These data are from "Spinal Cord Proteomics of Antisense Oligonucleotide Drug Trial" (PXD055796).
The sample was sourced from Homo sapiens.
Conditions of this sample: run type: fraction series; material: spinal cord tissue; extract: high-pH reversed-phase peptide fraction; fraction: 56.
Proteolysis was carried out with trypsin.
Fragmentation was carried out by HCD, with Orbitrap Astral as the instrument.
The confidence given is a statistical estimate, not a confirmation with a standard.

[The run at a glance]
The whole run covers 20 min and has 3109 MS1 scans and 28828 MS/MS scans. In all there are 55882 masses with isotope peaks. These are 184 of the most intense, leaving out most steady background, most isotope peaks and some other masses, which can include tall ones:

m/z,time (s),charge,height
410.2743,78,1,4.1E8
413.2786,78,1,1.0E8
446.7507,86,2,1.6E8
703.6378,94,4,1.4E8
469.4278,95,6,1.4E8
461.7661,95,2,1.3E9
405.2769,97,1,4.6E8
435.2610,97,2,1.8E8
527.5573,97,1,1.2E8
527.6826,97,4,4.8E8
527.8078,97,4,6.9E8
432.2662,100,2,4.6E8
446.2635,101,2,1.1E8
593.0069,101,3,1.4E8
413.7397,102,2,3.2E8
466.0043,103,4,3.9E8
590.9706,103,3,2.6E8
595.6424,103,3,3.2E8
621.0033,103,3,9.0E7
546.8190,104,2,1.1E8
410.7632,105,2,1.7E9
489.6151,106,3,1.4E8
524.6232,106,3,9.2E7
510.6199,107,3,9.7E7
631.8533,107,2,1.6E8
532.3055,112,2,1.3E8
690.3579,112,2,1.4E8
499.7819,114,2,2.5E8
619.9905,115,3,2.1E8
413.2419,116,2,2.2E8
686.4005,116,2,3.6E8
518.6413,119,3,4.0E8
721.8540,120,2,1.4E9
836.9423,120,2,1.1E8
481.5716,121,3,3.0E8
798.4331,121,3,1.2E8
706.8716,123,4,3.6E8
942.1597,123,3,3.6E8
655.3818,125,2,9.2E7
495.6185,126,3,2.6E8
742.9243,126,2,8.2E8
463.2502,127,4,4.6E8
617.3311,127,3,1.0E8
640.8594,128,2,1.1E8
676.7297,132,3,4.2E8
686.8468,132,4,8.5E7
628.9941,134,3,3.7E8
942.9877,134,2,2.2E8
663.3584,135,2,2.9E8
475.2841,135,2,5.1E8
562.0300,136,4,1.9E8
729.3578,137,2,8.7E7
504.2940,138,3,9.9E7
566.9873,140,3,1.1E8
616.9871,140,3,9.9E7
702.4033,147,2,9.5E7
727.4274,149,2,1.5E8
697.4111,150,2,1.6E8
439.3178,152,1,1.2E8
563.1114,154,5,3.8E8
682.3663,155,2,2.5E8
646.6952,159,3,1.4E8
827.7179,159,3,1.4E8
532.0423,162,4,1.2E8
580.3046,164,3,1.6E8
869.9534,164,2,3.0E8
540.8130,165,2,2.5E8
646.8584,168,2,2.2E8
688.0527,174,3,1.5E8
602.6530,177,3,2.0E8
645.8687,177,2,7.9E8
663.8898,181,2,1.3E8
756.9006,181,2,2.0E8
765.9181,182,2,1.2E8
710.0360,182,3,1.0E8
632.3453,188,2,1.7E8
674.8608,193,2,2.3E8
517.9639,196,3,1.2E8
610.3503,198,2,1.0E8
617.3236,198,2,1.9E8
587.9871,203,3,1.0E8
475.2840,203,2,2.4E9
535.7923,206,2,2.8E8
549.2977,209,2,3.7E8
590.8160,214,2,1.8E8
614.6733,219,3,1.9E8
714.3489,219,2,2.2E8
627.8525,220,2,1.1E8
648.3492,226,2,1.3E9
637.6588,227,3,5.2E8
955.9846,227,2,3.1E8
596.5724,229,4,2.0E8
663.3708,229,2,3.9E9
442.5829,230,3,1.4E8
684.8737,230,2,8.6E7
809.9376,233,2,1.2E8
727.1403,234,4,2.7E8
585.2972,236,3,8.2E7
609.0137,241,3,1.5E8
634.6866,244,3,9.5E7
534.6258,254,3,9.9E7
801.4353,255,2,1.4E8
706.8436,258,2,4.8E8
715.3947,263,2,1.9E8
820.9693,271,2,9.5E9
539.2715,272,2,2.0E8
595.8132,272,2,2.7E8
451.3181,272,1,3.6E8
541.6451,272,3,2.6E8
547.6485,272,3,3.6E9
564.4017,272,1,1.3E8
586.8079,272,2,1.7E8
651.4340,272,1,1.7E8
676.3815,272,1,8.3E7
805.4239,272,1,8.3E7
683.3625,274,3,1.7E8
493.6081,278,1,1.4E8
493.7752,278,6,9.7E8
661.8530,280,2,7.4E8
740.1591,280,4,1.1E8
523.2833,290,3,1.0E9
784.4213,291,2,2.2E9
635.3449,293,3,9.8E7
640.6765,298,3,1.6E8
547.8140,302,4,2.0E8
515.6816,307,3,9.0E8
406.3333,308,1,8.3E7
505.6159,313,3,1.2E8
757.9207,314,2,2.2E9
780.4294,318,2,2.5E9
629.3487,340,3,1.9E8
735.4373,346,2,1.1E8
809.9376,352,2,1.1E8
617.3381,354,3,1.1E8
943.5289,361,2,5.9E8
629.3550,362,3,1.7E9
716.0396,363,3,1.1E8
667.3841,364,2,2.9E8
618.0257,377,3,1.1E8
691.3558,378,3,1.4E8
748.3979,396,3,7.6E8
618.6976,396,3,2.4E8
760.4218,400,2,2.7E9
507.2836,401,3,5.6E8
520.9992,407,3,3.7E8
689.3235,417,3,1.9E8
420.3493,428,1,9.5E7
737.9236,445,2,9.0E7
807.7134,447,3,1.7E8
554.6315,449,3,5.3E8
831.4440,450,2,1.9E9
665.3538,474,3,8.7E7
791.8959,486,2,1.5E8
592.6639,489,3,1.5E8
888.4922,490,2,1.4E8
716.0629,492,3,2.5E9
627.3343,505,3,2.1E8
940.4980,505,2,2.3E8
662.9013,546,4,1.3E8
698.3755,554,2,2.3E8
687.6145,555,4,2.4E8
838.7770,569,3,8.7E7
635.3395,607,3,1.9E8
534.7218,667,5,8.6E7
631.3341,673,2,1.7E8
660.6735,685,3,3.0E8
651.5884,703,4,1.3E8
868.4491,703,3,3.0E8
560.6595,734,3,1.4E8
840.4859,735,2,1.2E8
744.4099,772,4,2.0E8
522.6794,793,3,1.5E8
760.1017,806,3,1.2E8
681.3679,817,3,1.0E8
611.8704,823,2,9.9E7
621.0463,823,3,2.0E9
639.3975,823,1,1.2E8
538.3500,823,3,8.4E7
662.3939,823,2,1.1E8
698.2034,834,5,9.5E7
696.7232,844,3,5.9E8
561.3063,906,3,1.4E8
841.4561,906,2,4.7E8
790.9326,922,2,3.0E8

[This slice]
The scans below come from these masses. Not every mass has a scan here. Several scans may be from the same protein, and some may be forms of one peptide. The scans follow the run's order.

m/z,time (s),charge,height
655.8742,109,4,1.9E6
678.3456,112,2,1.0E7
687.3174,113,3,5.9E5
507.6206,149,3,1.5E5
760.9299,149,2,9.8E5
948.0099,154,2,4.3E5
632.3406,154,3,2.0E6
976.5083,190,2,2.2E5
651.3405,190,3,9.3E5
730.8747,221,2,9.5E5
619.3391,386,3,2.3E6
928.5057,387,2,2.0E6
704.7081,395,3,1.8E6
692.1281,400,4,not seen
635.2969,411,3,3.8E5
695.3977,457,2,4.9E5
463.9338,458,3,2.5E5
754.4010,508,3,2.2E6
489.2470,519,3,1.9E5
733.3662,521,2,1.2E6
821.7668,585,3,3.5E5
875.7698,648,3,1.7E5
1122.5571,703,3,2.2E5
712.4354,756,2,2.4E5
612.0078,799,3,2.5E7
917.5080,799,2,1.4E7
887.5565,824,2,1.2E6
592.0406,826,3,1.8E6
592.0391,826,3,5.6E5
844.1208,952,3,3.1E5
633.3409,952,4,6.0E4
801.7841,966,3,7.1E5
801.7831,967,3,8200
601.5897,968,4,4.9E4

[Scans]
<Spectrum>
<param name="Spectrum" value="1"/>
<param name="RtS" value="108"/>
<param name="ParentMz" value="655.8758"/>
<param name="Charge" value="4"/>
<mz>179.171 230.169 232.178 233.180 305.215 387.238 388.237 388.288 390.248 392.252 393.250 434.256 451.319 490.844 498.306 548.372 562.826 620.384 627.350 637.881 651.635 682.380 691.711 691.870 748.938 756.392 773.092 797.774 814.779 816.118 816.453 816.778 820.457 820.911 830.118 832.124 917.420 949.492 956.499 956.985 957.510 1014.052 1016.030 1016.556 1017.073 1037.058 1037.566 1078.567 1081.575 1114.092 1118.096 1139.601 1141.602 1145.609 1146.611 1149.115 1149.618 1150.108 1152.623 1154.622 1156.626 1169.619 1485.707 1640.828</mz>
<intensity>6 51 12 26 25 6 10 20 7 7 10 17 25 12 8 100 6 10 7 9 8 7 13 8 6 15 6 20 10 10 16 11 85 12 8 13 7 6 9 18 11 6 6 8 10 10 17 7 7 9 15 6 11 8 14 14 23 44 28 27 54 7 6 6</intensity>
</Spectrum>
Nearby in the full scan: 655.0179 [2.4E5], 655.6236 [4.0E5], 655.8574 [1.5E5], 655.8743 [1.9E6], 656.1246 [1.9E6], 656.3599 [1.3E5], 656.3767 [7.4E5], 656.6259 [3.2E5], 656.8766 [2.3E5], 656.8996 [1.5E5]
Putative peptide: [+304.2071]-EK[+304.2071]EEEEEEK[+304.2071]PK[+304.2071]
Probability correct: 99%
Source protein: Caldesmon (CALD1, Q05682)
Matched peaks: [(305.22, "intact tag"), (434.26, "b1"), (451.32, "y1"), (490.84, "y3²⁺"), (498.31, "b3²⁺"), (548.37, "y2"), (562.83, "b4²⁺"), (627.35, "b5²⁺"), (691.71, "b9³⁺"), (691.87, "b6²⁺"), (748.94, "y7²⁺"), (756.39, "b7²⁺"), (820.91, "b8²⁺"), (1037.06, "b9²⁺"), (1037.57, "b9²⁺ M+1"), (1640.83, "b8")]

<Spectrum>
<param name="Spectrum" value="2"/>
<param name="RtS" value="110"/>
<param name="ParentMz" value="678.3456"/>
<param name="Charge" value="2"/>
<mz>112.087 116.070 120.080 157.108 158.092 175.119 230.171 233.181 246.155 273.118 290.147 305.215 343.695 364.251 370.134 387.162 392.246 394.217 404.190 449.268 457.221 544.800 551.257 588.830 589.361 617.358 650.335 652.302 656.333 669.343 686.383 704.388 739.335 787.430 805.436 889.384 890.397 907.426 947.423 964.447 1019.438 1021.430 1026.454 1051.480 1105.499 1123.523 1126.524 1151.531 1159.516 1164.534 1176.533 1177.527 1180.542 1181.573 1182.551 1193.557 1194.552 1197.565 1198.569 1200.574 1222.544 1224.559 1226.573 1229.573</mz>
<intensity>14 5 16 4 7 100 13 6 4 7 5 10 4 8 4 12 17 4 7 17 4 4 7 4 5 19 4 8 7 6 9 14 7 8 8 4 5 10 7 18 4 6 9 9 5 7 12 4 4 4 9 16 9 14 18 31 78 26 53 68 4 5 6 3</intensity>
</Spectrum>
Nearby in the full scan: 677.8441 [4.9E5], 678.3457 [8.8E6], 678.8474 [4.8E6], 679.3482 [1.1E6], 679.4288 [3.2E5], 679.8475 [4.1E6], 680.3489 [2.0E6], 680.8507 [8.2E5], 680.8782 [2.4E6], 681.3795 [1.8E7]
Putative peptide: [+304.2071]-SGPASTFNDR
Probability correct: 99%
Source protein: Leucine--tRNA ligase, cytoplasmic (LARS1, Q9P2J5)
Matched peaks: [(112.09, "imm. R-NH3"), (120.08, "imm. F"), (157.11, "y1-H2O"), (158.09, "y1-NH3"), (175.12, "y1"), (273.12, "y2-NH3"), (290.15, "y2"), (305.22, "intact tag"), (364.25, "a1"), (387.16, "y3-NH3"), (392.25, "b1"), (404.19, "y3"), (449.27, "b2"), (551.26, "y4"), (589.36, "a4"), (617.36, "b4"), (652.30, "y5"), (669.34, "parent-H2O²⁺"), (686.38, "b5-H2O"), (704.39, "b5"), (739.34, "y6"), (787.43, "b6-H2O"), (805.44, "b6"), (890.40, "y8-NH3"), (907.43, "y8"), (947.42, "y9-NH3"), (964.45, "y9"), (1181.57, "b9")]

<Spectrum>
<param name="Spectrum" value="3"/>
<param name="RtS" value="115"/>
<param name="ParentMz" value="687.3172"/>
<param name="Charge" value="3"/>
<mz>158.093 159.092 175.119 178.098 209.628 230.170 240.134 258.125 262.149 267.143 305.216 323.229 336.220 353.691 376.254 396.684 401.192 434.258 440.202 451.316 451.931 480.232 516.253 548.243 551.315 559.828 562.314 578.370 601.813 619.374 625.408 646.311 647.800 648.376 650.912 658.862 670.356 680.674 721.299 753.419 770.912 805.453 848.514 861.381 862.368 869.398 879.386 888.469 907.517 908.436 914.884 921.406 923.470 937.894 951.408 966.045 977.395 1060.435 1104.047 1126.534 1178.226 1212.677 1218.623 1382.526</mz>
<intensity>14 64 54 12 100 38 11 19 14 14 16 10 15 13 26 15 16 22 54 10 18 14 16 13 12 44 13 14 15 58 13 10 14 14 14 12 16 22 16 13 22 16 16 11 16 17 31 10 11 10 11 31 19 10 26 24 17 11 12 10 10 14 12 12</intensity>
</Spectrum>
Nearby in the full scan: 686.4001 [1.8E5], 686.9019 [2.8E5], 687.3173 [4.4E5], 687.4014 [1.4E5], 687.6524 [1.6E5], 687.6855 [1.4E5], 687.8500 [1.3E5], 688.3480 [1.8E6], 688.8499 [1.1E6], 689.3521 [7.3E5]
Putative peptide: [+304.2071]-ATAAWC[+57.0215]TDSGSDDSRR
Probability correct: 99%
Source protein: WD repeat and FYVE domain-containing protein 3 (WDFY3, Q8IZQ1)
Matched peaks: [(158.09, "y1-NH3"), (159.09, "imm. W"), (175.12, "y1"), (209.63, "y3²⁺"), (258.13, "internal-AW"), (267.14, "y4²⁺"), (305.22, "intact tag"), (376.25, "b1"), (396.68, "y7²⁺"), (440.20, "y8²⁺"), (516.25, "y4-NH3"), (548.24, "y10²⁺"), (619.37, "b4"), (721.30, "y12²⁺"), (805.45, "b5"), (861.38, "y8-H2O"), (862.37, "y8-NH3"), (879.39, "y8"), (977.40, "y9-NH3")]

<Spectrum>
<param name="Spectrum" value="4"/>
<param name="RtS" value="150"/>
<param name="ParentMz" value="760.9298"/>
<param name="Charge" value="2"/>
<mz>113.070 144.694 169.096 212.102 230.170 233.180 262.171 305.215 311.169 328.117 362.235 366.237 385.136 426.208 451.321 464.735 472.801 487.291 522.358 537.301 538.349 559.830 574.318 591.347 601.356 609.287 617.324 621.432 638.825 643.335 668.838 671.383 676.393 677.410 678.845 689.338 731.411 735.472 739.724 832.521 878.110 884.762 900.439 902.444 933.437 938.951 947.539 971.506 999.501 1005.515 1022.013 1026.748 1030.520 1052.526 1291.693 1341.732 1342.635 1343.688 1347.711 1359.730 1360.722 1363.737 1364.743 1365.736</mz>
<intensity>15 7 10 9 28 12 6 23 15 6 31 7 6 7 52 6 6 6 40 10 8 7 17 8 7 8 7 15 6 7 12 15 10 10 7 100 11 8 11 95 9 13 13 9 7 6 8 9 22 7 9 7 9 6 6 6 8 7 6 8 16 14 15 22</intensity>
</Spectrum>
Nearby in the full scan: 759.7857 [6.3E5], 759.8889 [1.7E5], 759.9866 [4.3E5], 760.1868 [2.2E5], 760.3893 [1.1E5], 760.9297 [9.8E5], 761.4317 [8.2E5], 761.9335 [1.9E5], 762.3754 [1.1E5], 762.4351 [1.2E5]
Putative peptide: [+304.2071]-GPDDPNVAK[+304.2071]
Probability correct: 99%
Source protein: Kinesin light chain 1 (KLC1, Q07866) (or a close relative)
Matched peaks: [(212.10, "internal-PN"), (305.22, "intact tag"), (311.17, "internal-PNV"), (328.12, "internal-PDD"), (362.24, "b1"), (451.32, "y1"), (522.36, "y2"), (574.32, "b3"), (621.43, "y3"), (689.34, "b4"), (735.47, "y4"), (832.52, "y5"), (900.44, "b6"), (947.54, "y6"), (971.51, "a7"), (999.50, "b7"), (1052.53, "b8-H2O")]

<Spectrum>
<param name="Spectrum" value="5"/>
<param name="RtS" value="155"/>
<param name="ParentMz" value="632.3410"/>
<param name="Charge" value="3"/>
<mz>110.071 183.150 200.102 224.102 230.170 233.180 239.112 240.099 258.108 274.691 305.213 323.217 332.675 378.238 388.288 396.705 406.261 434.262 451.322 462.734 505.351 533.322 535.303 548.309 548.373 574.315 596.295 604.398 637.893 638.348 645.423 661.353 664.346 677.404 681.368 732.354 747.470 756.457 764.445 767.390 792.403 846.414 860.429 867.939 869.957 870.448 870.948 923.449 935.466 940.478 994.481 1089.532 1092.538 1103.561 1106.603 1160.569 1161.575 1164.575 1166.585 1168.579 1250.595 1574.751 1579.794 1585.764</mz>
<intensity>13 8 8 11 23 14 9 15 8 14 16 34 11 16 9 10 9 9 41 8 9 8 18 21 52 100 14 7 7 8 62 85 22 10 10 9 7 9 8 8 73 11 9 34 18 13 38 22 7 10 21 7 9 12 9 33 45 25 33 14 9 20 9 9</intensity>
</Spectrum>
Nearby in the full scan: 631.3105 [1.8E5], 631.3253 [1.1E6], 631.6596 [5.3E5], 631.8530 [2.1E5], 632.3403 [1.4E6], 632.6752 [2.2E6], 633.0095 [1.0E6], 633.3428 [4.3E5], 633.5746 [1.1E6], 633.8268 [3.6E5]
Putative peptide: [+304.2071]-TEEQMAQQPPK[+304.2071]
Probability correct: 99%
Source protein: GRAM domain-containing protein 4 (GRAMD4, Q6IC98)
Matched peaks: [(274.69, "y2²⁺"), (305.21, "intact tag"), (323.22, "y3²⁺"), (406.26, "b1"), (451.32, "y1"), (535.30, "b2"), (548.37, "y2"), (645.42, "y3"), (664.35, "b3"), (756.46, "y4-NH3"), (792.40, "b4"), (923.45, "b5"), (994.48, "b6"), (1250.60, "b8")]

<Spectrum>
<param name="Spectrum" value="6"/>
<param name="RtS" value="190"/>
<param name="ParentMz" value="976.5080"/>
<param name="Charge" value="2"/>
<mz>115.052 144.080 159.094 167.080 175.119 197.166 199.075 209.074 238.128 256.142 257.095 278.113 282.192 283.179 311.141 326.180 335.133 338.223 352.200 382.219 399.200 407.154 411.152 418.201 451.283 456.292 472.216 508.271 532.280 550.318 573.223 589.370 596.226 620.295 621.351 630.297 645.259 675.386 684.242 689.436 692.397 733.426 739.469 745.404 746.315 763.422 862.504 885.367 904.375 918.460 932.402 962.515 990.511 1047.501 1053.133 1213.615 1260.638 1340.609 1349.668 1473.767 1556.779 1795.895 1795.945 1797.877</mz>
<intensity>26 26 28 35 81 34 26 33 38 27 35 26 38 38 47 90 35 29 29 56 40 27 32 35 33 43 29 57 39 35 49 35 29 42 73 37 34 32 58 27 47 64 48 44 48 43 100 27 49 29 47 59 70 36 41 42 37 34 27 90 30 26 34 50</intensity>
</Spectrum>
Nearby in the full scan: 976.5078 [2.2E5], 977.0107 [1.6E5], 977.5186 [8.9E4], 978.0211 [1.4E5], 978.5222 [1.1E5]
Putative peptide: [+304.2071]-SSAAAAAQQGGYEIPAR
Probability correct: 99%
Source protein: Kinesin light chain 1 (KLC1, Q07866)
Matched peaks: [(175.12, "y1"), (278.11, "internal-GGY"), (326.18, "y3-NH3"), (399.20, "internal-AAQQ"), (407.15, "internal-GGYE"), (451.28, "a2"), (456.29, "y4"), (550.32, "b3"), (621.35, "b4"), (692.40, "b5"), (745.40, "b6-H2O"), (763.42, "b6"), (962.52, "b8"), (990.51, "y9"), (1260.64, "y12"), (1349.67, "b12-H2O"), (1473.77, "y15")]

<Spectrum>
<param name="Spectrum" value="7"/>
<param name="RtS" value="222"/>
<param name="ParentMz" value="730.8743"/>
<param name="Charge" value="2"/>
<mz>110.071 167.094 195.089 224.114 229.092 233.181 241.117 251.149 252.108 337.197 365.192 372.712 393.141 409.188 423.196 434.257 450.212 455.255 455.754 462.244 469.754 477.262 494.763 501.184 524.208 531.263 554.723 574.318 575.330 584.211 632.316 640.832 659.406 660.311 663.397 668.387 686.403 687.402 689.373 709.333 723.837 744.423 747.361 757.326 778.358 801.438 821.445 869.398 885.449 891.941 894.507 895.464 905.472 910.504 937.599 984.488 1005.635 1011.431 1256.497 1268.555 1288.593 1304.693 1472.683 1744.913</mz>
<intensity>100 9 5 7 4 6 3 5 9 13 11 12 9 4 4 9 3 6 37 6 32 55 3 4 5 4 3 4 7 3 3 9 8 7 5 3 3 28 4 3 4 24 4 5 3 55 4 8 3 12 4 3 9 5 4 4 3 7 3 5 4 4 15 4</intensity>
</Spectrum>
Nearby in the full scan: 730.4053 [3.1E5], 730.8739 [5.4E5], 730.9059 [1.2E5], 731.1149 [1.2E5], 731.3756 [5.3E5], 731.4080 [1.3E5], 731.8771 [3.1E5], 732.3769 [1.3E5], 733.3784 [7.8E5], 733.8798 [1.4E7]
Putative peptide: [+304.2071]-GDPIGGHINNY
Probability correct: 98%
Source protein: Unconventional myosin-Id (MYO1D, O94832)
Matched peaks: [(110.07, "imm. H"), (167.09, "internal-GH-CO"), (195.09, "internal-GH"), (229.09, "internal-NN"), (251.15, "internal-HI"), (252.11, "internal-GGH"), (365.19, "internal-HIN"), (393.14, "y3-NH3"), (462.24, "internal-PIGGH"), (469.75, "b7²⁺"), (477.26, "b2"), (574.32, "b3"), (575.33, "internal-PIGGHI"), (659.41, "a4"), (660.31, "y5"), (687.40, "b4"), (744.42, "b5"), (757.33, "y7-NH3"), (801.44, "b6"), (984.49, "y9")]

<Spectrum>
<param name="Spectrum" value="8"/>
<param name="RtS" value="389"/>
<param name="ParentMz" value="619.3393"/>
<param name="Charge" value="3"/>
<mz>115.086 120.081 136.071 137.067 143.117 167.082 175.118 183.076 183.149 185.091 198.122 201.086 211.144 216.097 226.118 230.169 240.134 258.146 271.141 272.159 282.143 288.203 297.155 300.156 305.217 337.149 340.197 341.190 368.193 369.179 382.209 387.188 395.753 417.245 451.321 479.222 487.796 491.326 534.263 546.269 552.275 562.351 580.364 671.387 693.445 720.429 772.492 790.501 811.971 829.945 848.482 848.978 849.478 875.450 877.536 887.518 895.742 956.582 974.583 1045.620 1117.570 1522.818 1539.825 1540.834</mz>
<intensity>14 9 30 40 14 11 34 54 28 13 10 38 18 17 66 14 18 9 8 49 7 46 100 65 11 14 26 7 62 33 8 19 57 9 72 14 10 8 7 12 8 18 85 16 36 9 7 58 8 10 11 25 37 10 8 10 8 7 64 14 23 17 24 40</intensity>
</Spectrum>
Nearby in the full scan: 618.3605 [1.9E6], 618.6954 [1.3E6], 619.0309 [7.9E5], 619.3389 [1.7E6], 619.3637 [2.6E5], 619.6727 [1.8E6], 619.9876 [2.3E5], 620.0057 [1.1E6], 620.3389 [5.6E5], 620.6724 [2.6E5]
Putative peptide: [+42.0106]-SAVSQPQAAPSPLEK[+304.2071]
Probability correct: 99%
Source protein: Actin-binding LIM protein 2 (ABLIM2, Q6H8Q1)
Matched peaks: [(167.08, "internal-PS-H2O"), (183.08, "b2-H2O"), (183.15, "internal-PL-CO"), (185.09, "internal-PS"), (198.12, "internal-QP-CO"), (201.09, "b2"), (211.14, "internal-PL"), (216.10, "internal-SQ"), (226.12, "internal-QP"), (240.13, "internal-AAP"), (258.15, "internal-AVS"), (271.14, "internal-QAA"), (272.16, "a3"), (282.14, "b3-H2O"), (297.16, "internal-PQA"), (300.16, "b3"), (305.22, "intact tag"), (368.19, "internal-PQAA"), (369.18, "b4-H2O"), (387.19, "b4"), (395.75, "y4²⁺"), (451.32, "y1"), (487.80, "y6²⁺"), (552.28, "internal-PQAAPS"), (562.35, "y2-H2O"), (580.36, "y2"), (671.39, "y10²⁺"), (693.45, "y3"), (772.49, "y4-H2O"), (790.50, "y4"), (877.54, "y5"), (956.58, "y6-H2O"), (974.58, "y6"), (1045.62, "y7"), (1539.83, "y12-NH3"), (1540.83, "y12-NH3 M+1")]

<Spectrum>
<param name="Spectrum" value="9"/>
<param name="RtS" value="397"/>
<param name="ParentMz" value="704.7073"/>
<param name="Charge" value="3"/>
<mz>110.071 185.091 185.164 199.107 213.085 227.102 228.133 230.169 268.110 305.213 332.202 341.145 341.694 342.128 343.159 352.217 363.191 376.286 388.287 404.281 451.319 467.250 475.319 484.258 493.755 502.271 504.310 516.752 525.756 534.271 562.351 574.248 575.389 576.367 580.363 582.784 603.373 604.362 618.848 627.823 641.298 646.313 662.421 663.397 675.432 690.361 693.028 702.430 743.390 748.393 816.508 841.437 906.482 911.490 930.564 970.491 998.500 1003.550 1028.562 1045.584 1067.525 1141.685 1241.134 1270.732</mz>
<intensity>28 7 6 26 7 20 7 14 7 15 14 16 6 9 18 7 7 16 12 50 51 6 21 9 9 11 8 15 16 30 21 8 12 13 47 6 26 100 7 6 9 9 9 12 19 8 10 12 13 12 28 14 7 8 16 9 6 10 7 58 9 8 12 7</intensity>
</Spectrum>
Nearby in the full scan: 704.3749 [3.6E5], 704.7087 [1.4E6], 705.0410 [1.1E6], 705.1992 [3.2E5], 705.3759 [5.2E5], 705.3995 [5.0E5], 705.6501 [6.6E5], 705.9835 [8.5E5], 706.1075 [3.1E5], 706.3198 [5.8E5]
Putative peptide: [+304.2071]-VAEVLNDPENM[+15.9949]EK[+304.2071]
Probability correct: 99%
Source protein: Kinesin light chain 1 (KLC1, Q07866)
Matched peaks: [(185.09, "internal-DP-CO"), (199.11, "internal-PE-CO"), (213.09, "internal-DP"), (227.10, "internal-PE"), (228.13, "internal-LN"), (305.21, "intact tag"), (341.15, "internal-PEN"), (342.13, "internal-DPE"), (343.16, "internal-LND"), (376.29, "a1"), (404.28, "b1"), (451.32, "y1"), (475.32, "b2"), (502.27, "y6-CH4SO²⁺"), (525.76, "y6-NH3²⁺"), (534.27, "y6²⁺"), (562.35, "y2-H2O"), (576.37, "a3"), (580.36, "y2"), (582.78, "y7-H2O²⁺"), (604.36, "b3"), (663.40, "y3-CH4SO"), (816.51, "b5"), (841.44, "y4"), (906.48, "y5-CH4SO"), (930.56, "b6"), (970.49, "y5"), (1028.56, "b7-NH3"), (1045.58, "b7"), (1067.53, "y6")]

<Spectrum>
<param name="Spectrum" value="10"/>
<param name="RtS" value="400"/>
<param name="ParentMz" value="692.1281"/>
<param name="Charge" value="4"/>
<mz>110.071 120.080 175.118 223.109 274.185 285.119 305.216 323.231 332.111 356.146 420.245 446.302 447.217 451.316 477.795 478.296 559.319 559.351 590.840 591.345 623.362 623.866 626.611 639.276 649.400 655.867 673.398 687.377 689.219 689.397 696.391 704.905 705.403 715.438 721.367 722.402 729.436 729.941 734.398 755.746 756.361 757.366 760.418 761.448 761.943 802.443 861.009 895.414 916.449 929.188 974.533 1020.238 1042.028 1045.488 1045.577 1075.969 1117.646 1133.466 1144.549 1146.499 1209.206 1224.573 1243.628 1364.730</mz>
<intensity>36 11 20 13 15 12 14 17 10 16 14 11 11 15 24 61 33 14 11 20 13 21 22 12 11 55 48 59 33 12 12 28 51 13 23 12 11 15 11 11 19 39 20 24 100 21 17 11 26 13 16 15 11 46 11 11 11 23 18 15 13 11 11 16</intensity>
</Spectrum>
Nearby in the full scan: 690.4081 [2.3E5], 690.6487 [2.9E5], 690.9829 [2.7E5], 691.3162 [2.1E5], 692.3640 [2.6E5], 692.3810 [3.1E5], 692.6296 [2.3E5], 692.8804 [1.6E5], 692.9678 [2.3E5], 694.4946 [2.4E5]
Putative peptide: [+304.2071]-M[+15.9949]AK[+304.2071]PEEVLVVENDQGEVVR
Probability correct: 99%
Source protein: Exportin-1 (XPO1, O14980)
Matched peaks: [(175.12, "y1"), (274.19, "y2"), (305.22, "intact tag"), (356.15, "internal-PEE"), (478.30, "b3²⁺"), (559.32, "y5"), (591.35, "b5²⁺"), (655.87, "b6²⁺"), (687.38, "y6"), (696.39, "b7-H2O²⁺"), (705.40, "b7²⁺"), (761.94, "b8²⁺"), (861.01, "b10²⁺"), (916.45, "y8"), (1045.49, "y9"), (1144.55, "y10"), (1243.63, "y11")]

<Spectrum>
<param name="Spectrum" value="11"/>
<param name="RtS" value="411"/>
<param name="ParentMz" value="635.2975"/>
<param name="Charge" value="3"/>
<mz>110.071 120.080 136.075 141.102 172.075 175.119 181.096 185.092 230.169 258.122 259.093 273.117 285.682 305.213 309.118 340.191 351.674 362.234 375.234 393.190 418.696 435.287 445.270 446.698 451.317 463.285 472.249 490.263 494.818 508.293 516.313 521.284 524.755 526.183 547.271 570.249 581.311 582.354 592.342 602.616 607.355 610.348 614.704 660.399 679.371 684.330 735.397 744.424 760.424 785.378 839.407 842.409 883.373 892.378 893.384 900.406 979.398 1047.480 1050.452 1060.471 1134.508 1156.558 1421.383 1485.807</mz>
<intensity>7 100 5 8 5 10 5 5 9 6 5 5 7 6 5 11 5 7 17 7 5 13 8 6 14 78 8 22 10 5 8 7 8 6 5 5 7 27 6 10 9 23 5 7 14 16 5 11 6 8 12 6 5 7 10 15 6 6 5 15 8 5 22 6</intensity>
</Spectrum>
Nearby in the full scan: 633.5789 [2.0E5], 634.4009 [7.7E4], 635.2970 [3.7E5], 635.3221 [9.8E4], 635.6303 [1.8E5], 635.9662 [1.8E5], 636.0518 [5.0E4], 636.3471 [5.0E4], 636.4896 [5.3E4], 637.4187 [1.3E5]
Putative peptide: [+304.2071]-GTFC[+57.0215]SFDTPD[-18.0106]DSIR
Probability correct: 70%
Alternatives: [+304.2071]-GTFC[+57.0215]SFDT[-18.0106]PDDSIR, 10%; [+304.2071]-GTFC[+57.0215]SFDTPDD[-18.0106]SIR, 5%
Source protein: 4-aminobutyrate aminotransferase, mitochondrial (ABAT, P80404)
Matched peaks (best match): [(120.08, "imm. F"), (175.12, "y1"), (305.21, "intact tag"), (362.23, "b1"), (375.23, "y3"), (393.19, "y7²⁺"), (435.29, "a2"), (445.27, "b2-H2O"), (463.29, "b2"), (472.25, "y4-H2O"), (490.26, "y4"), (570.25, "y5-NH3"), (582.35, "a3"), (592.34, "b3-H2O"), (610.35, "b3"), (684.33, "y6"), (785.38, "y7"), (839.41, "b5-H2O"), (883.37, "y8-NH3"), (900.41, "y8"), (1047.48, "y9"), (1134.51, "y10")]

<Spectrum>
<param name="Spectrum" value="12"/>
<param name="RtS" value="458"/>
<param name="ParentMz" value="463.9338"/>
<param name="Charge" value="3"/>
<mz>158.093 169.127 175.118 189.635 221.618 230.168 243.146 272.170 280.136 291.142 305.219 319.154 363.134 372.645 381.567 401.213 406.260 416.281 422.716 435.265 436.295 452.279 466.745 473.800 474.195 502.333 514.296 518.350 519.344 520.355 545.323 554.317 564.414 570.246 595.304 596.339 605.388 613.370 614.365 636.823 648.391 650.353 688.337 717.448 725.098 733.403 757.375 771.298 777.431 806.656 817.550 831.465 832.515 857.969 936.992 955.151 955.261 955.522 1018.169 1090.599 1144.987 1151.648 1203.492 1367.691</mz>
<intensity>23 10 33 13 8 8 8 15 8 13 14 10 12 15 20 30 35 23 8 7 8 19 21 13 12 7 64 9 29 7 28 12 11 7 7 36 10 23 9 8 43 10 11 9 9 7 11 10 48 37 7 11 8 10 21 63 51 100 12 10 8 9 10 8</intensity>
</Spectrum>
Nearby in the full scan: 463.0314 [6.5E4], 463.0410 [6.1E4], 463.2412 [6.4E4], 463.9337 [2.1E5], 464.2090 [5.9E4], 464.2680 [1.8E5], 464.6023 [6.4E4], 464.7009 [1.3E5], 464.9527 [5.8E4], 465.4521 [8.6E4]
Putative peptide: [+304.2071]-TLEEVLEPR
Probability correct: 99%
Source protein: Protein tweety homolog 1 (TTYH1, Q9H313)
Matched peaks: [(158.09, "y1-NH3"), (175.12, "y1"), (272.17, "y2"), (401.21, "y3"), (406.26, "b1"), (514.30, "y4"), (519.34, "b2"), (596.34, "y5-NH3"), (613.37, "y5"), (648.39, "b3"), (777.43, "b4")]

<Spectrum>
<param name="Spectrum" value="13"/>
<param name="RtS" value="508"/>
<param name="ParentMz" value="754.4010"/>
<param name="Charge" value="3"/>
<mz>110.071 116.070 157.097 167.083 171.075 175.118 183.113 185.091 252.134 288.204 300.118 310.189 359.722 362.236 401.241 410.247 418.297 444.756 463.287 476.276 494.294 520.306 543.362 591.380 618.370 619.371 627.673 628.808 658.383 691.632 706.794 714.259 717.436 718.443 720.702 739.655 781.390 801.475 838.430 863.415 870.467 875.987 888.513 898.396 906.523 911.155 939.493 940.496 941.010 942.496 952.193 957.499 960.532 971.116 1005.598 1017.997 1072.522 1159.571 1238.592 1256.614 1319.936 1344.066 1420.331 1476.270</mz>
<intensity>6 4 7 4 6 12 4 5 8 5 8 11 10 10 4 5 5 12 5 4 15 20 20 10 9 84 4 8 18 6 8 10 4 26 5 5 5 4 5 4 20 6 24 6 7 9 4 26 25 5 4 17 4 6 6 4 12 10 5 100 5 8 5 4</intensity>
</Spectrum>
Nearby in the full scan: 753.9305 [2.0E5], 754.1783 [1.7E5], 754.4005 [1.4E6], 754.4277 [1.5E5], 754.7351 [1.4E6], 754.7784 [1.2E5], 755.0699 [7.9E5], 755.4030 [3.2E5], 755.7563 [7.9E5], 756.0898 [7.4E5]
Putative peptide: [+304.2071]-GTGVVTSVPSDSPDDIAALR
Probability correct: 99%
Source protein: Leucine--tRNA ligase, cytoplasmic (LARS1, Q9P2J5)
Matched peaks: [(157.10, "internal-GV"), (167.08, "internal-PS-H2O"), (175.12, "y1"), (185.09, "internal-PS"), (288.20, "y2"), (300.12, "internal-PSD"), (362.24, "b1"), (463.29, "b2"), (520.31, "b3"), (543.36, "y5"), (591.38, "a4"), (619.37, "b4"), (628.81, "y12²⁺"), (658.38, "y6"), (718.44, "b5"), (801.48, "b6-H2O"), (870.47, "y8"), (888.51, "b7-H2O"), (906.52, "b7"), (939.49, "y9-H2O"), (957.50, "y9"), (1005.60, "b8"), (1072.52, "y10"), (1159.57, "y11"), (1238.59, "y12-H2O"), (1256.61, "y12")]

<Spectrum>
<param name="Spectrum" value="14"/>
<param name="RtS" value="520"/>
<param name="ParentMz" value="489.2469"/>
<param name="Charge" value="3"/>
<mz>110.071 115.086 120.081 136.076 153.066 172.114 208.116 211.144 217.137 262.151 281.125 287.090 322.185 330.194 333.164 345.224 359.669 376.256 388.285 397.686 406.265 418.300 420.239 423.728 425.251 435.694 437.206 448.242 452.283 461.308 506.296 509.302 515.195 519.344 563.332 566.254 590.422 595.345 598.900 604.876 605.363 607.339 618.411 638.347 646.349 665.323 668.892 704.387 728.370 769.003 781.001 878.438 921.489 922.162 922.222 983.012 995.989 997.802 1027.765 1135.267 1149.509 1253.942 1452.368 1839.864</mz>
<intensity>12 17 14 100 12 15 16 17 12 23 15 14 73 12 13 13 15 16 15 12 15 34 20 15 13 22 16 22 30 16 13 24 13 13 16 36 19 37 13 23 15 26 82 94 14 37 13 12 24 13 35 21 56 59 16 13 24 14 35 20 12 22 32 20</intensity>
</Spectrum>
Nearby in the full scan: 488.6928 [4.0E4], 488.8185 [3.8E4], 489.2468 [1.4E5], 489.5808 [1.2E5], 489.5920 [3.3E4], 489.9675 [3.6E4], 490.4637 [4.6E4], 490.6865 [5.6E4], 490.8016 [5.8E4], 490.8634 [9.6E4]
Putative peptide: [+304.2071]-FGEYVEDFR
Probability correct: 99%
Source protein: GRAM domain-containing protein 4 (GRAMD4, Q6IC98)
Matched peaks: [(120.08, "imm. F"), (136.08, "imm. Y"), (322.19, "y2"), (333.16, "y5²⁺"), (452.28, "b1"), (509.30, "b2"), (566.25, "y4"), (638.35, "b3"), (665.32, "y5")]

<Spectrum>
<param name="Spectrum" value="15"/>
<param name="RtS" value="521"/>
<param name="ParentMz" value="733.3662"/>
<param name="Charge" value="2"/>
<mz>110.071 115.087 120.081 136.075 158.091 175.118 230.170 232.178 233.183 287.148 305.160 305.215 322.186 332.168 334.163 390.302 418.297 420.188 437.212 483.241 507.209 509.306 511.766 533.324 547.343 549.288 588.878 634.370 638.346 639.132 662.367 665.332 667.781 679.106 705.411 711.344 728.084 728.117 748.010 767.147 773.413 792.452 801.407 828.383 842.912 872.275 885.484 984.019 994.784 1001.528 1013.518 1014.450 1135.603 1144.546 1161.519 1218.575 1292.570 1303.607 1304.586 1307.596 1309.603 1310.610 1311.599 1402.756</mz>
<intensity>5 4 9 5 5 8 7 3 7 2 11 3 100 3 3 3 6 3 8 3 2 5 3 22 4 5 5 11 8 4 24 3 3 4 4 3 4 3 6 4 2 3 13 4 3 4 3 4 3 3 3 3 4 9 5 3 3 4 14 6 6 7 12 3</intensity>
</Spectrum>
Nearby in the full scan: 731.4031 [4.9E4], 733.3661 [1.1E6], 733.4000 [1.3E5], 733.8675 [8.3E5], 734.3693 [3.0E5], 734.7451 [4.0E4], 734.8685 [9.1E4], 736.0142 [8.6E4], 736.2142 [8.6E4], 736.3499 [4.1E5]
Same neutral mass as scan 14, in a different charge state and at about the same time. Shared peaks include that scan's b2, b3 and y2.
Putative peptide: [+304.2071]-FGEYVEDFR
Probability correct: 99%
Source protein: GRAM domain-containing protein 4 (GRAMD4, Q6IC98)
Matched peaks: [(120.08, "imm. F"), (136.08, "imm. Y"), (158.09, "y1-NH3"), (175.12, "y1"), (305.16, "y2-NH3"), (305.22, "intact tag"), (322.19, "y2"), (420.19, "y3-NH3"), (437.21, "y3"), (507.21, "internal-YVED"), (509.31, "b2"), (638.35, "b3"), (773.41, "a4"), (801.41, "b4"), (828.38, "y6"), (1014.45, "y8"), (1144.55, "b7")]

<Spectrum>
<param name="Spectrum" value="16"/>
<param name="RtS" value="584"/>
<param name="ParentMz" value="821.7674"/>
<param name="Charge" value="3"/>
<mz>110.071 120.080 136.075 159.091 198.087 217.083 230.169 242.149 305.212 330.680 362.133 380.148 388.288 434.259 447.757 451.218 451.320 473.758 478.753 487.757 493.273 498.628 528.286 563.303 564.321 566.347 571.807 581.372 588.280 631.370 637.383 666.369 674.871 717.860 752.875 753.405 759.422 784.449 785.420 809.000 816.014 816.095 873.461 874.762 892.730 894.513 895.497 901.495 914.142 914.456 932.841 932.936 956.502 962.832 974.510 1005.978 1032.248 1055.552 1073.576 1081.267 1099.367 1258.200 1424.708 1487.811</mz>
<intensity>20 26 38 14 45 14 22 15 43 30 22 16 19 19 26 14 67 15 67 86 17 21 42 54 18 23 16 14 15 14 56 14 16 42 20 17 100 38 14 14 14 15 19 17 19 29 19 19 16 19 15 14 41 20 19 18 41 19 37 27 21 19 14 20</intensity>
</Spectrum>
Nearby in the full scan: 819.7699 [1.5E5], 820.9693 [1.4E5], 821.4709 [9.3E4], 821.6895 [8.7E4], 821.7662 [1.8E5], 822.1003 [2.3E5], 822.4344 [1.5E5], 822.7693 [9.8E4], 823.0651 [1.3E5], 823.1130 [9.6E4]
Putative peptide: [+304.2071]-EEPVNTVYSEVQFADK[+304.2071]
Probability correct: 99%
Source protein: SLAM family member 5 (CD84, Q9UIB8)
Matched peaks: [(120.08, "imm. F"), (136.08, "imm. Y"), (305.21, "intact tag"), (362.13, "internal-YSE-H2O"), (380.15, "internal-YSE"), (434.26, "b1"), (447.76, "y5-H2O²⁺"), (451.22, "internal-TVYS"), (451.32, "y1"), (563.30, "b2"), (566.35, "y2"), (637.38, "y3"), (759.42, "b4"), (784.45, "y4"), (816.10, "parent-NH3³⁺"), (873.46, "b5"), (894.51, "y5-H2O"), (895.50, "y5-NH3"), (956.50, "b6-H2O"), (974.51, "b6"), (1055.55, "b7-H2O"), (1073.58, "b7")]

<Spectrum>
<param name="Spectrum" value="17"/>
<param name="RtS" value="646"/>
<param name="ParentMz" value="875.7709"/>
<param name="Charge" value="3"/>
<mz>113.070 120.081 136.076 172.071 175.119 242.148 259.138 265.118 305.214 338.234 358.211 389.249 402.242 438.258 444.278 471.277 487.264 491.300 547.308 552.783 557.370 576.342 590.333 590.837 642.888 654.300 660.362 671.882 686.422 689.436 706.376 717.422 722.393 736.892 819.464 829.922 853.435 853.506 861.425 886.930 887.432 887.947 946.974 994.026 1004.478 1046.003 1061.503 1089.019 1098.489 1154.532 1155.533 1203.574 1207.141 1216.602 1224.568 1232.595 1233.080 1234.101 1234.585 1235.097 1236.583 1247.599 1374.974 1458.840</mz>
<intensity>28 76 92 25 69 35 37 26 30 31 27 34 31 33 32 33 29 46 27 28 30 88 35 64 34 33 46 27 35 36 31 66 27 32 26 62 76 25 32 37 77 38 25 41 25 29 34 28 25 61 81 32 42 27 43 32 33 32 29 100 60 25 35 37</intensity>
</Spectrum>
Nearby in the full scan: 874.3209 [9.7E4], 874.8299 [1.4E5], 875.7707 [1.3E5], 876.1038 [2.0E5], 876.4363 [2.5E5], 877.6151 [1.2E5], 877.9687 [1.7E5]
Putative peptide: [+304.2071]-RIEIESFYEGEDFSETLTR
Probability correct: 65%
Alternatives: none of these, 35%
Source protein: Endoplasmic reticulum chaperone BiP (HSPA5, P11021), if the peptide is right
Matched peaks: [(120.08, "imm. F"), (136.08, "imm. Y"), (175.12, "y1"), (259.14, "y2-NH3"), (305.21, "intact tag"), (389.25, "y3"), (557.37, "b2-NH3"), (590.33, "b7²⁺"), (671.88, "b8²⁺"), (686.42, "b3-NH3"), (706.38, "y6"), (853.44, "y7"), (886.93, "b12²⁺"), (887.43, "b12²⁺ M+1"), (1154.53, "y10"), (1155.53, "y10 M+1")]

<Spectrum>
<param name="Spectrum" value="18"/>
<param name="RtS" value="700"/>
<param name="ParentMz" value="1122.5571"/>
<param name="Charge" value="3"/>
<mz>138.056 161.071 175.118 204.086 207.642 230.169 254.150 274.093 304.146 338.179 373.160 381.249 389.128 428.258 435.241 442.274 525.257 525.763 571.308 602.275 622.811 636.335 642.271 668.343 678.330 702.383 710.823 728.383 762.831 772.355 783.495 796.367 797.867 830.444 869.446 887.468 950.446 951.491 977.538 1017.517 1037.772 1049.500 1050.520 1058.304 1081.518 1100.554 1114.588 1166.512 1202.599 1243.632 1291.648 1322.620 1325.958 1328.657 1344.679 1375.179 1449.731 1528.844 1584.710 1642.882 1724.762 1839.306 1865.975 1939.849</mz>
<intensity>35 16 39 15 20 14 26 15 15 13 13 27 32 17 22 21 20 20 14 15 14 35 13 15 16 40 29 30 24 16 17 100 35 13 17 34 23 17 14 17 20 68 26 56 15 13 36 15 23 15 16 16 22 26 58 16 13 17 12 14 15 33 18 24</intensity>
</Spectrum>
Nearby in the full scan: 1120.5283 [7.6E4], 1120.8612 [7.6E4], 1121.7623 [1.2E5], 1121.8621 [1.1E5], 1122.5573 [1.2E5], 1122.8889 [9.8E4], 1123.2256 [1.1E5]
Putative peptide: [+304.2071]-EAMC[+57.0215]PGVSGEDSSLLLATQVEGQATNLQR
Probability correct: 90%
Source protein: Junction plakoglobin (JUP, P14923)
Matched peaks: [(175.12, "y1"), (254.15, "internal-PGV"), (389.13, "internal-MC[+57.0215]P"), (435.24, "y8-H2O²⁺"), (636.34, "b3"), (702.38, "y6"), (796.37, "b4"), (830.44, "y7"), (869.45, "y8-H2O"), (887.47, "y8"), (950.45, "b6"), (1049.50, "b7"), (1243.63, "y11"), (1322.62, "b10"), (1344.68, "y12"), (1724.76, "b14")]

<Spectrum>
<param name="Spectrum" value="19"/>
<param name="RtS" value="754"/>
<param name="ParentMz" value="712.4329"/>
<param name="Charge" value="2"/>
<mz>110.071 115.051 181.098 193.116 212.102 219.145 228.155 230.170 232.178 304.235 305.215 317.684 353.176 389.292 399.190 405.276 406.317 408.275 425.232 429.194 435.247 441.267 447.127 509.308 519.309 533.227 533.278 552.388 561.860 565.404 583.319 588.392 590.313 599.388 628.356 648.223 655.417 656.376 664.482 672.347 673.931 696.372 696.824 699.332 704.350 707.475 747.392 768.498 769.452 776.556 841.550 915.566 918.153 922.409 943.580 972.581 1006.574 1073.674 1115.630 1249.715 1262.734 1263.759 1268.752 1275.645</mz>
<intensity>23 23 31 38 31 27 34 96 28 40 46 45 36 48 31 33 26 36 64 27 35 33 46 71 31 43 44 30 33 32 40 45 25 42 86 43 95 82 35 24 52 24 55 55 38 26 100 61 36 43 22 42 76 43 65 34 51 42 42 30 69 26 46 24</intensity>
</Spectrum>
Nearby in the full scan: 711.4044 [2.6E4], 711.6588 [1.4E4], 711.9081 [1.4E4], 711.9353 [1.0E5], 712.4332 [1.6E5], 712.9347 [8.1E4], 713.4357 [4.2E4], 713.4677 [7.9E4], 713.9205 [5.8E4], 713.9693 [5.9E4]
Putative peptide: [+304.2071]-FGFIGFK[+304.2071]
Probability correct: 90%
Source protein: Probable RNA-binding protein 19 (RBM19, Q9Y4C8)
Matched peaks: [(305.22, "intact tag"), (509.31, "b2"), (655.42, "y3"), (656.38, "b3"), (768.50, "y4"), (769.45, "b4"), (915.57, "y5"), (972.58, "y6")]

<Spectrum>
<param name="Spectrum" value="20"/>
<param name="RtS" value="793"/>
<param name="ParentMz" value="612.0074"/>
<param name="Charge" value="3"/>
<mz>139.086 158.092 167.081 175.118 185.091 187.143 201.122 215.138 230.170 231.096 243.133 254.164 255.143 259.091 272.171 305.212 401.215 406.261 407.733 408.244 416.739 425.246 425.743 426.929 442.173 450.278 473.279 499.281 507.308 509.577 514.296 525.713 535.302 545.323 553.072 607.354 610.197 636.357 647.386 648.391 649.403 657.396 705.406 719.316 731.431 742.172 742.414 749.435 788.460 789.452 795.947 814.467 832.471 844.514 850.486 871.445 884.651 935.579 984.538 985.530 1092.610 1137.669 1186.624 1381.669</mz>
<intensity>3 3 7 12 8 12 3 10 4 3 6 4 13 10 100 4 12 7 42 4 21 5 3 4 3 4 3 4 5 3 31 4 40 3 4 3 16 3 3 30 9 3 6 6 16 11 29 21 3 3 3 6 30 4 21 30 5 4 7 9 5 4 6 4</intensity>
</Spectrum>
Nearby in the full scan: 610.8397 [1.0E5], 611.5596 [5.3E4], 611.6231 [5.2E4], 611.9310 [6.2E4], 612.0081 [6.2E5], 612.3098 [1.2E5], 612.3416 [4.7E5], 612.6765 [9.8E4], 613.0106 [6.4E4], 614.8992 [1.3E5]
Compared with scan 12, this peptide measures about 444.22 Da heavier. Shared peaks include scan 12's b1, y1, y2, y3 and y4. Shifted by that mass: scan 12's b3 to 1092.61 (b7 here).
Putative peptide: [+304.2071]-TELTTLEEVLEPR
Probability correct: 99%
Source protein: Protein tweety homolog 1 (TTYH1, Q9H313)
Matched peaks: [(158.09, "y1-NH3"), (175.12, "y1"), (187.14, "internal-LT-CO"), (215.14, "internal-LT"), (231.10, "internal-EE-CO"), (243.13, "internal-EL"), (255.14, "y2-NH3"), (259.09, "internal-EE"), (272.17, "y2"), (305.21, "intact tag"), (401.22, "y3"), (406.26, "b1"), (507.31, "a2"), (514.30, "y4"), (535.30, "b2"), (648.39, "b3"), (731.43, "b4-H2O"), (742.41, "y6"), (749.44, "b4"), (832.47, "b5-H2O"), (850.49, "b5"), (871.45, "y7"), (984.54, "y8"), (1092.61, "b7"), (1186.62, "y10")]

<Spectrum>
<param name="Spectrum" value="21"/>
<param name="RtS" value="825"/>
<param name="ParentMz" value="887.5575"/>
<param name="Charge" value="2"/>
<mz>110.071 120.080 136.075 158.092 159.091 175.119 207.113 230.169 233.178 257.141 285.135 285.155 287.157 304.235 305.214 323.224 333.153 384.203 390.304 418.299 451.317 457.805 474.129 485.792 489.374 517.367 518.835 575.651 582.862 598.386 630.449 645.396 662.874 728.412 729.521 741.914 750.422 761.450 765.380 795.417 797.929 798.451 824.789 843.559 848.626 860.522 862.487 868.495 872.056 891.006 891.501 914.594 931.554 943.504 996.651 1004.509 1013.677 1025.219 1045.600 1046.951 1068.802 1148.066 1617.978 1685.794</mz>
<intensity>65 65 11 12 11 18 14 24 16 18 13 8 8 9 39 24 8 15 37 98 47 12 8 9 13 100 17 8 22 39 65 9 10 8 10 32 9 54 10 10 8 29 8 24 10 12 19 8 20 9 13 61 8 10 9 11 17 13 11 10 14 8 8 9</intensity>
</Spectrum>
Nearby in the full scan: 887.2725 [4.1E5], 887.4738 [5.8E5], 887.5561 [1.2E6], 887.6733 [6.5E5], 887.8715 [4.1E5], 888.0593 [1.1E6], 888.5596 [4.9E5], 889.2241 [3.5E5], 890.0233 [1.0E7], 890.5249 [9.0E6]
Putative peptide: [+304.2071]-LVLVNAVYFK[+304.2071]
Probability correct: 99%
Source protein: Glia-derived nexin (SERPINE2, P07093) (or a close relative)
Matched peaks: [(120.08, "imm. F"), (136.08, "imm. Y"), (285.16, "internal-VNA"), (305.21, "intact tag"), (390.30, "a1"), (418.30, "b1"), (451.32, "y1"), (489.37, "a2"), (517.37, "b2"), (598.39, "y2"), (630.45, "b3"), (729.52, "b4"), (761.45, "y3"), (843.56, "b5"), (860.52, "y4"), (914.59, "b6"), (931.55, "y5"), (996.65, "b7-NH3"), (1013.68, "b7"), (1045.60, "y6")]

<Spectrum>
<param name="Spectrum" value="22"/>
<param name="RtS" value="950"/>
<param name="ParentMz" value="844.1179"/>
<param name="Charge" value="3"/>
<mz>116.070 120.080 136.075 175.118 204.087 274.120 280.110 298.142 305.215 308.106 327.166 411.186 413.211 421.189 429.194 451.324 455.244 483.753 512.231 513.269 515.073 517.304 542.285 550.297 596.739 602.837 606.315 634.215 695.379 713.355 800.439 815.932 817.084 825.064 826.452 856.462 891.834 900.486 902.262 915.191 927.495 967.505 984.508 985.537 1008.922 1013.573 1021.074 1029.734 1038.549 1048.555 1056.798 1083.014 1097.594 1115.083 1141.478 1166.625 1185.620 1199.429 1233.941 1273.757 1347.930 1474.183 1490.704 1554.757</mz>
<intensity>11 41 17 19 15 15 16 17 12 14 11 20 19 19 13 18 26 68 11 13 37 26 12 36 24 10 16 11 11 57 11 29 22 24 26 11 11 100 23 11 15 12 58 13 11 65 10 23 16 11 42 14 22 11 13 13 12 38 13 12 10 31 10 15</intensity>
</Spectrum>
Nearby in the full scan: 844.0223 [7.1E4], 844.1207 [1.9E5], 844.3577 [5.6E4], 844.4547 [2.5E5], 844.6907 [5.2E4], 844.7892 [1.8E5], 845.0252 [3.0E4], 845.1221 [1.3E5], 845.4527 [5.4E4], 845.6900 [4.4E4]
Putative peptide: [+304.2071]-NMYLTGLC[+57.0215]FLLGPTQLTQR
Probability correct: 99%
Source protein: Integrin alpha-X (ITGAX, P20702)
Matched peaks: [(120.08, "imm. F"), (136.08, "imm. Y"), (175.12, "y1"), (305.22, "intact tag"), (327.17, "internal-PTQ"), (421.19, "internal-LC[+57.0215]F"), (517.30, "y4"), (550.30, "b2"), (713.36, "b3"), (826.45, "b4"), (900.49, "y8"), (927.50, "b5"), (984.51, "b6"), (1013.57, "y9"), (1097.59, "b7")]

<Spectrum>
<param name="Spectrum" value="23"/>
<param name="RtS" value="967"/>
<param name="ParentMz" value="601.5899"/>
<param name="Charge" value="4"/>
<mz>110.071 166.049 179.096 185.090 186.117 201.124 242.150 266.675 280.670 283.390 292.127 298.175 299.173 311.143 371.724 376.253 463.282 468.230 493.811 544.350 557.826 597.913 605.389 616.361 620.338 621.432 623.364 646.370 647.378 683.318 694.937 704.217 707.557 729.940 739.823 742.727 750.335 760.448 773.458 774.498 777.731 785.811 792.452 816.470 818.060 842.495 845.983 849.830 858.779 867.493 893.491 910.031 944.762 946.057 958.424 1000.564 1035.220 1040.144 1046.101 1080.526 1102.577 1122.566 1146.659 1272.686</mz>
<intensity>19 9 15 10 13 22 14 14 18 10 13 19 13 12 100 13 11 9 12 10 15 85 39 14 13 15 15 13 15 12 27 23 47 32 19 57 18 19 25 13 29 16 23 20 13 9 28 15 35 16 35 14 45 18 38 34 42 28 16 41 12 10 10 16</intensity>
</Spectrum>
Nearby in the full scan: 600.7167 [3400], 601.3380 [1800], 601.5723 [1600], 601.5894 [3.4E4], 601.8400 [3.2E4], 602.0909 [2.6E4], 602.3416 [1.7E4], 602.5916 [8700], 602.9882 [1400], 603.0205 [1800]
Putative peptide: [+304.2071]-ASPLSLLQMASPSGLC[+57.0215]VLVR
Probability correct: 90%
Source protein: Exonuclease 3'-5' domain-containing protein 2 (EXD2, Q9NVH0)
Matched peaks: [(371.72, "y6-NH3²⁺"), (376.25, "b1"), (463.28, "b2"), (646.37, "y5"), (760.45, "b5"), (816.47, "y7"), (1000.56, "y9")]

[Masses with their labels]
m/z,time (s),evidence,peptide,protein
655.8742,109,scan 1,[+304.2071]-EK[+304.2071]EEEEEEK[+304.2071]PK[+304.2071],CALD1
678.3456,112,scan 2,[+304.2071]-SGPASTFNDR,LARS1
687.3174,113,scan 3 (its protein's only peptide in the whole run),[+304.2071]-ATAAWC[+57.0215]TDSGSDDSRR,WDFY3 (rests on one peptide)
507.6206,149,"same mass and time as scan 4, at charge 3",[+304.2071]-GPDDPNVAK[+304.2071],KLC1 (or a close relative)
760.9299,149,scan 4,[+304.2071]-GPDDPNVAK[+304.2071],KLC1 (or a close relative)
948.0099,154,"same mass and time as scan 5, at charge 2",[+304.2071]-TEEQMAQQPPK[+304.2071],GRAMD4
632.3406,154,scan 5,[+304.2071]-TEEQMAQQPPK[+304.2071],GRAMD4
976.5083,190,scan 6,[+304.2071]-SSAAAAAQQGGYEIPAR,KLC1
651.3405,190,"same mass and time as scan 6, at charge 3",[+304.2071]-SSAAAAAQQGGYEIPAR,KLC1
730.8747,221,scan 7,[+304.2071]-GDPIGGHINNY,MYO1D
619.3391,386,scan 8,[+42.0106]-SAVSQPQAAPSPLEK[+304.2071],ABLIM2
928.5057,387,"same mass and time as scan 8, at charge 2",[+42.0106]-SAVSQPQAAPSPLEK[+304.2071],ABLIM2
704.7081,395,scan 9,[+304.2071]-VAEVLNDPENM[+15.9949]EK[+304.2071],KLC1
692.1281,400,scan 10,[+304.2071]-M[+15.9949]AK[+304.2071]PEEVLVVENDQGEVVR,XPO1
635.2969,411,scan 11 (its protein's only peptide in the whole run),[+304.2071]-GTFC[+57.0215]SFDTPD[-18.0106]DSIR (site uncertain),ABAT (rests on one peptide)
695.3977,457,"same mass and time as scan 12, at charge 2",[+304.2071]-TLEEVLEPR,TTYH1
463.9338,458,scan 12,[+304.2071]-TLEEVLEPR,TTYH1
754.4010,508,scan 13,[+304.2071]-GTGVVTSVPSDSPDDIAALR,LARS1
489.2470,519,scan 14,[+304.2071]-FGEYVEDFR,GRAMD4
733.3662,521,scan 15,[+304.2071]-FGEYVEDFR,GRAMD4
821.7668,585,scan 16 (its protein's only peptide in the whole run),[+304.2071]-EEPVNTVYSEVQFADK[+304.2071],CD84 (rests on one peptide)
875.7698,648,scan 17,[+304.2071]-RIEIESFYEGEDFSETLTR (uncertain),"HSPA5, if the peptide is right"
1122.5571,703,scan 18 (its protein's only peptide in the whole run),[+304.2071]-EAMC[+57.0215]PGVSGEDSSLLLATQVEGQATNLQR,JUP (rests on one peptide)
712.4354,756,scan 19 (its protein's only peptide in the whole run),[+304.2071]-FGFIGFK[+304.2071],RBM19 (rests on one peptide)
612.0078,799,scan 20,[+304.2071]-TELTTLEEVLEPR,TTYH1
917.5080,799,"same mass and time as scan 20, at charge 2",[+304.2071]-TELTTLEEVLEPR,TTYH1
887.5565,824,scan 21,[+304.2071]-LVLVNAVYFK[+304.2071],SERPINE2 (or a close relative)
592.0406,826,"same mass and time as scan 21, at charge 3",[+304.2071]-LVLVNAVYFK[+304.2071],SERPINE2 (or a close relative)
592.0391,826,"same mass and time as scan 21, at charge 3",[+304.2071]-LVLVNAVYFK[+304.2071],SERPINE2 (or a close relative)
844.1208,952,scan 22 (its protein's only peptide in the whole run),[+304.2071]-NMYLTGLC[+57.0215]FLLGPTQLTQR,ITGAX (rests on one peptide)
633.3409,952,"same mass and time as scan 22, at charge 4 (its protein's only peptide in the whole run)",[+304.2071]-NMYLTGLC[+57.0215]FLLGPTQLTQR,ITGAX (rests on one peptide)
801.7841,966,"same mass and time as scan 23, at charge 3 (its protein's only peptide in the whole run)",[+304.2071]-ASPLSLLQMASPSGLC[+57.0215]VLVR,EXD2 (rests on one peptide)
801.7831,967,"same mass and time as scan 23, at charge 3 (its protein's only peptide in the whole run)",[+304.2071]-ASPLSLLQMASPSGLC[+57.0215]VLVR,EXD2 (rests on one peptide)
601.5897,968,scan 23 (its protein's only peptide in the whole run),[+304.2071]-ASPLSLLQMASPSGLC[+57.0215]VLVR,EXD2 (rests on one peptide)

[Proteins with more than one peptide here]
- Scans 2 and 13: 2 peptides of Leucine--tRNA ligase, cytoplasmic (LARS1, Q9P2J5). These scans cover residues 385-404 and 786-795 of its 1176 residues.
- Scans 4, 6 and 9: 3 peptides of Kinesin light chain 1 (KLC1, Q07866). These scans cover residues 196-212, 374-382 and 506-518 of its 573 residues. 1 of the peptides could also come from a close relative.
- Scans 5, 14 and 15: 2 peptides of GRAM domain-containing protein 4 (GRAMD4, Q6IC98). These scans cover residues 136-146 and 174-182 of its 578 residues.
- Scans 12 and 20: 2 peptides of Protein tweety homolog 1 (TTYH1, Q9H313). These scans cover residues 153-165 of its 450 residues.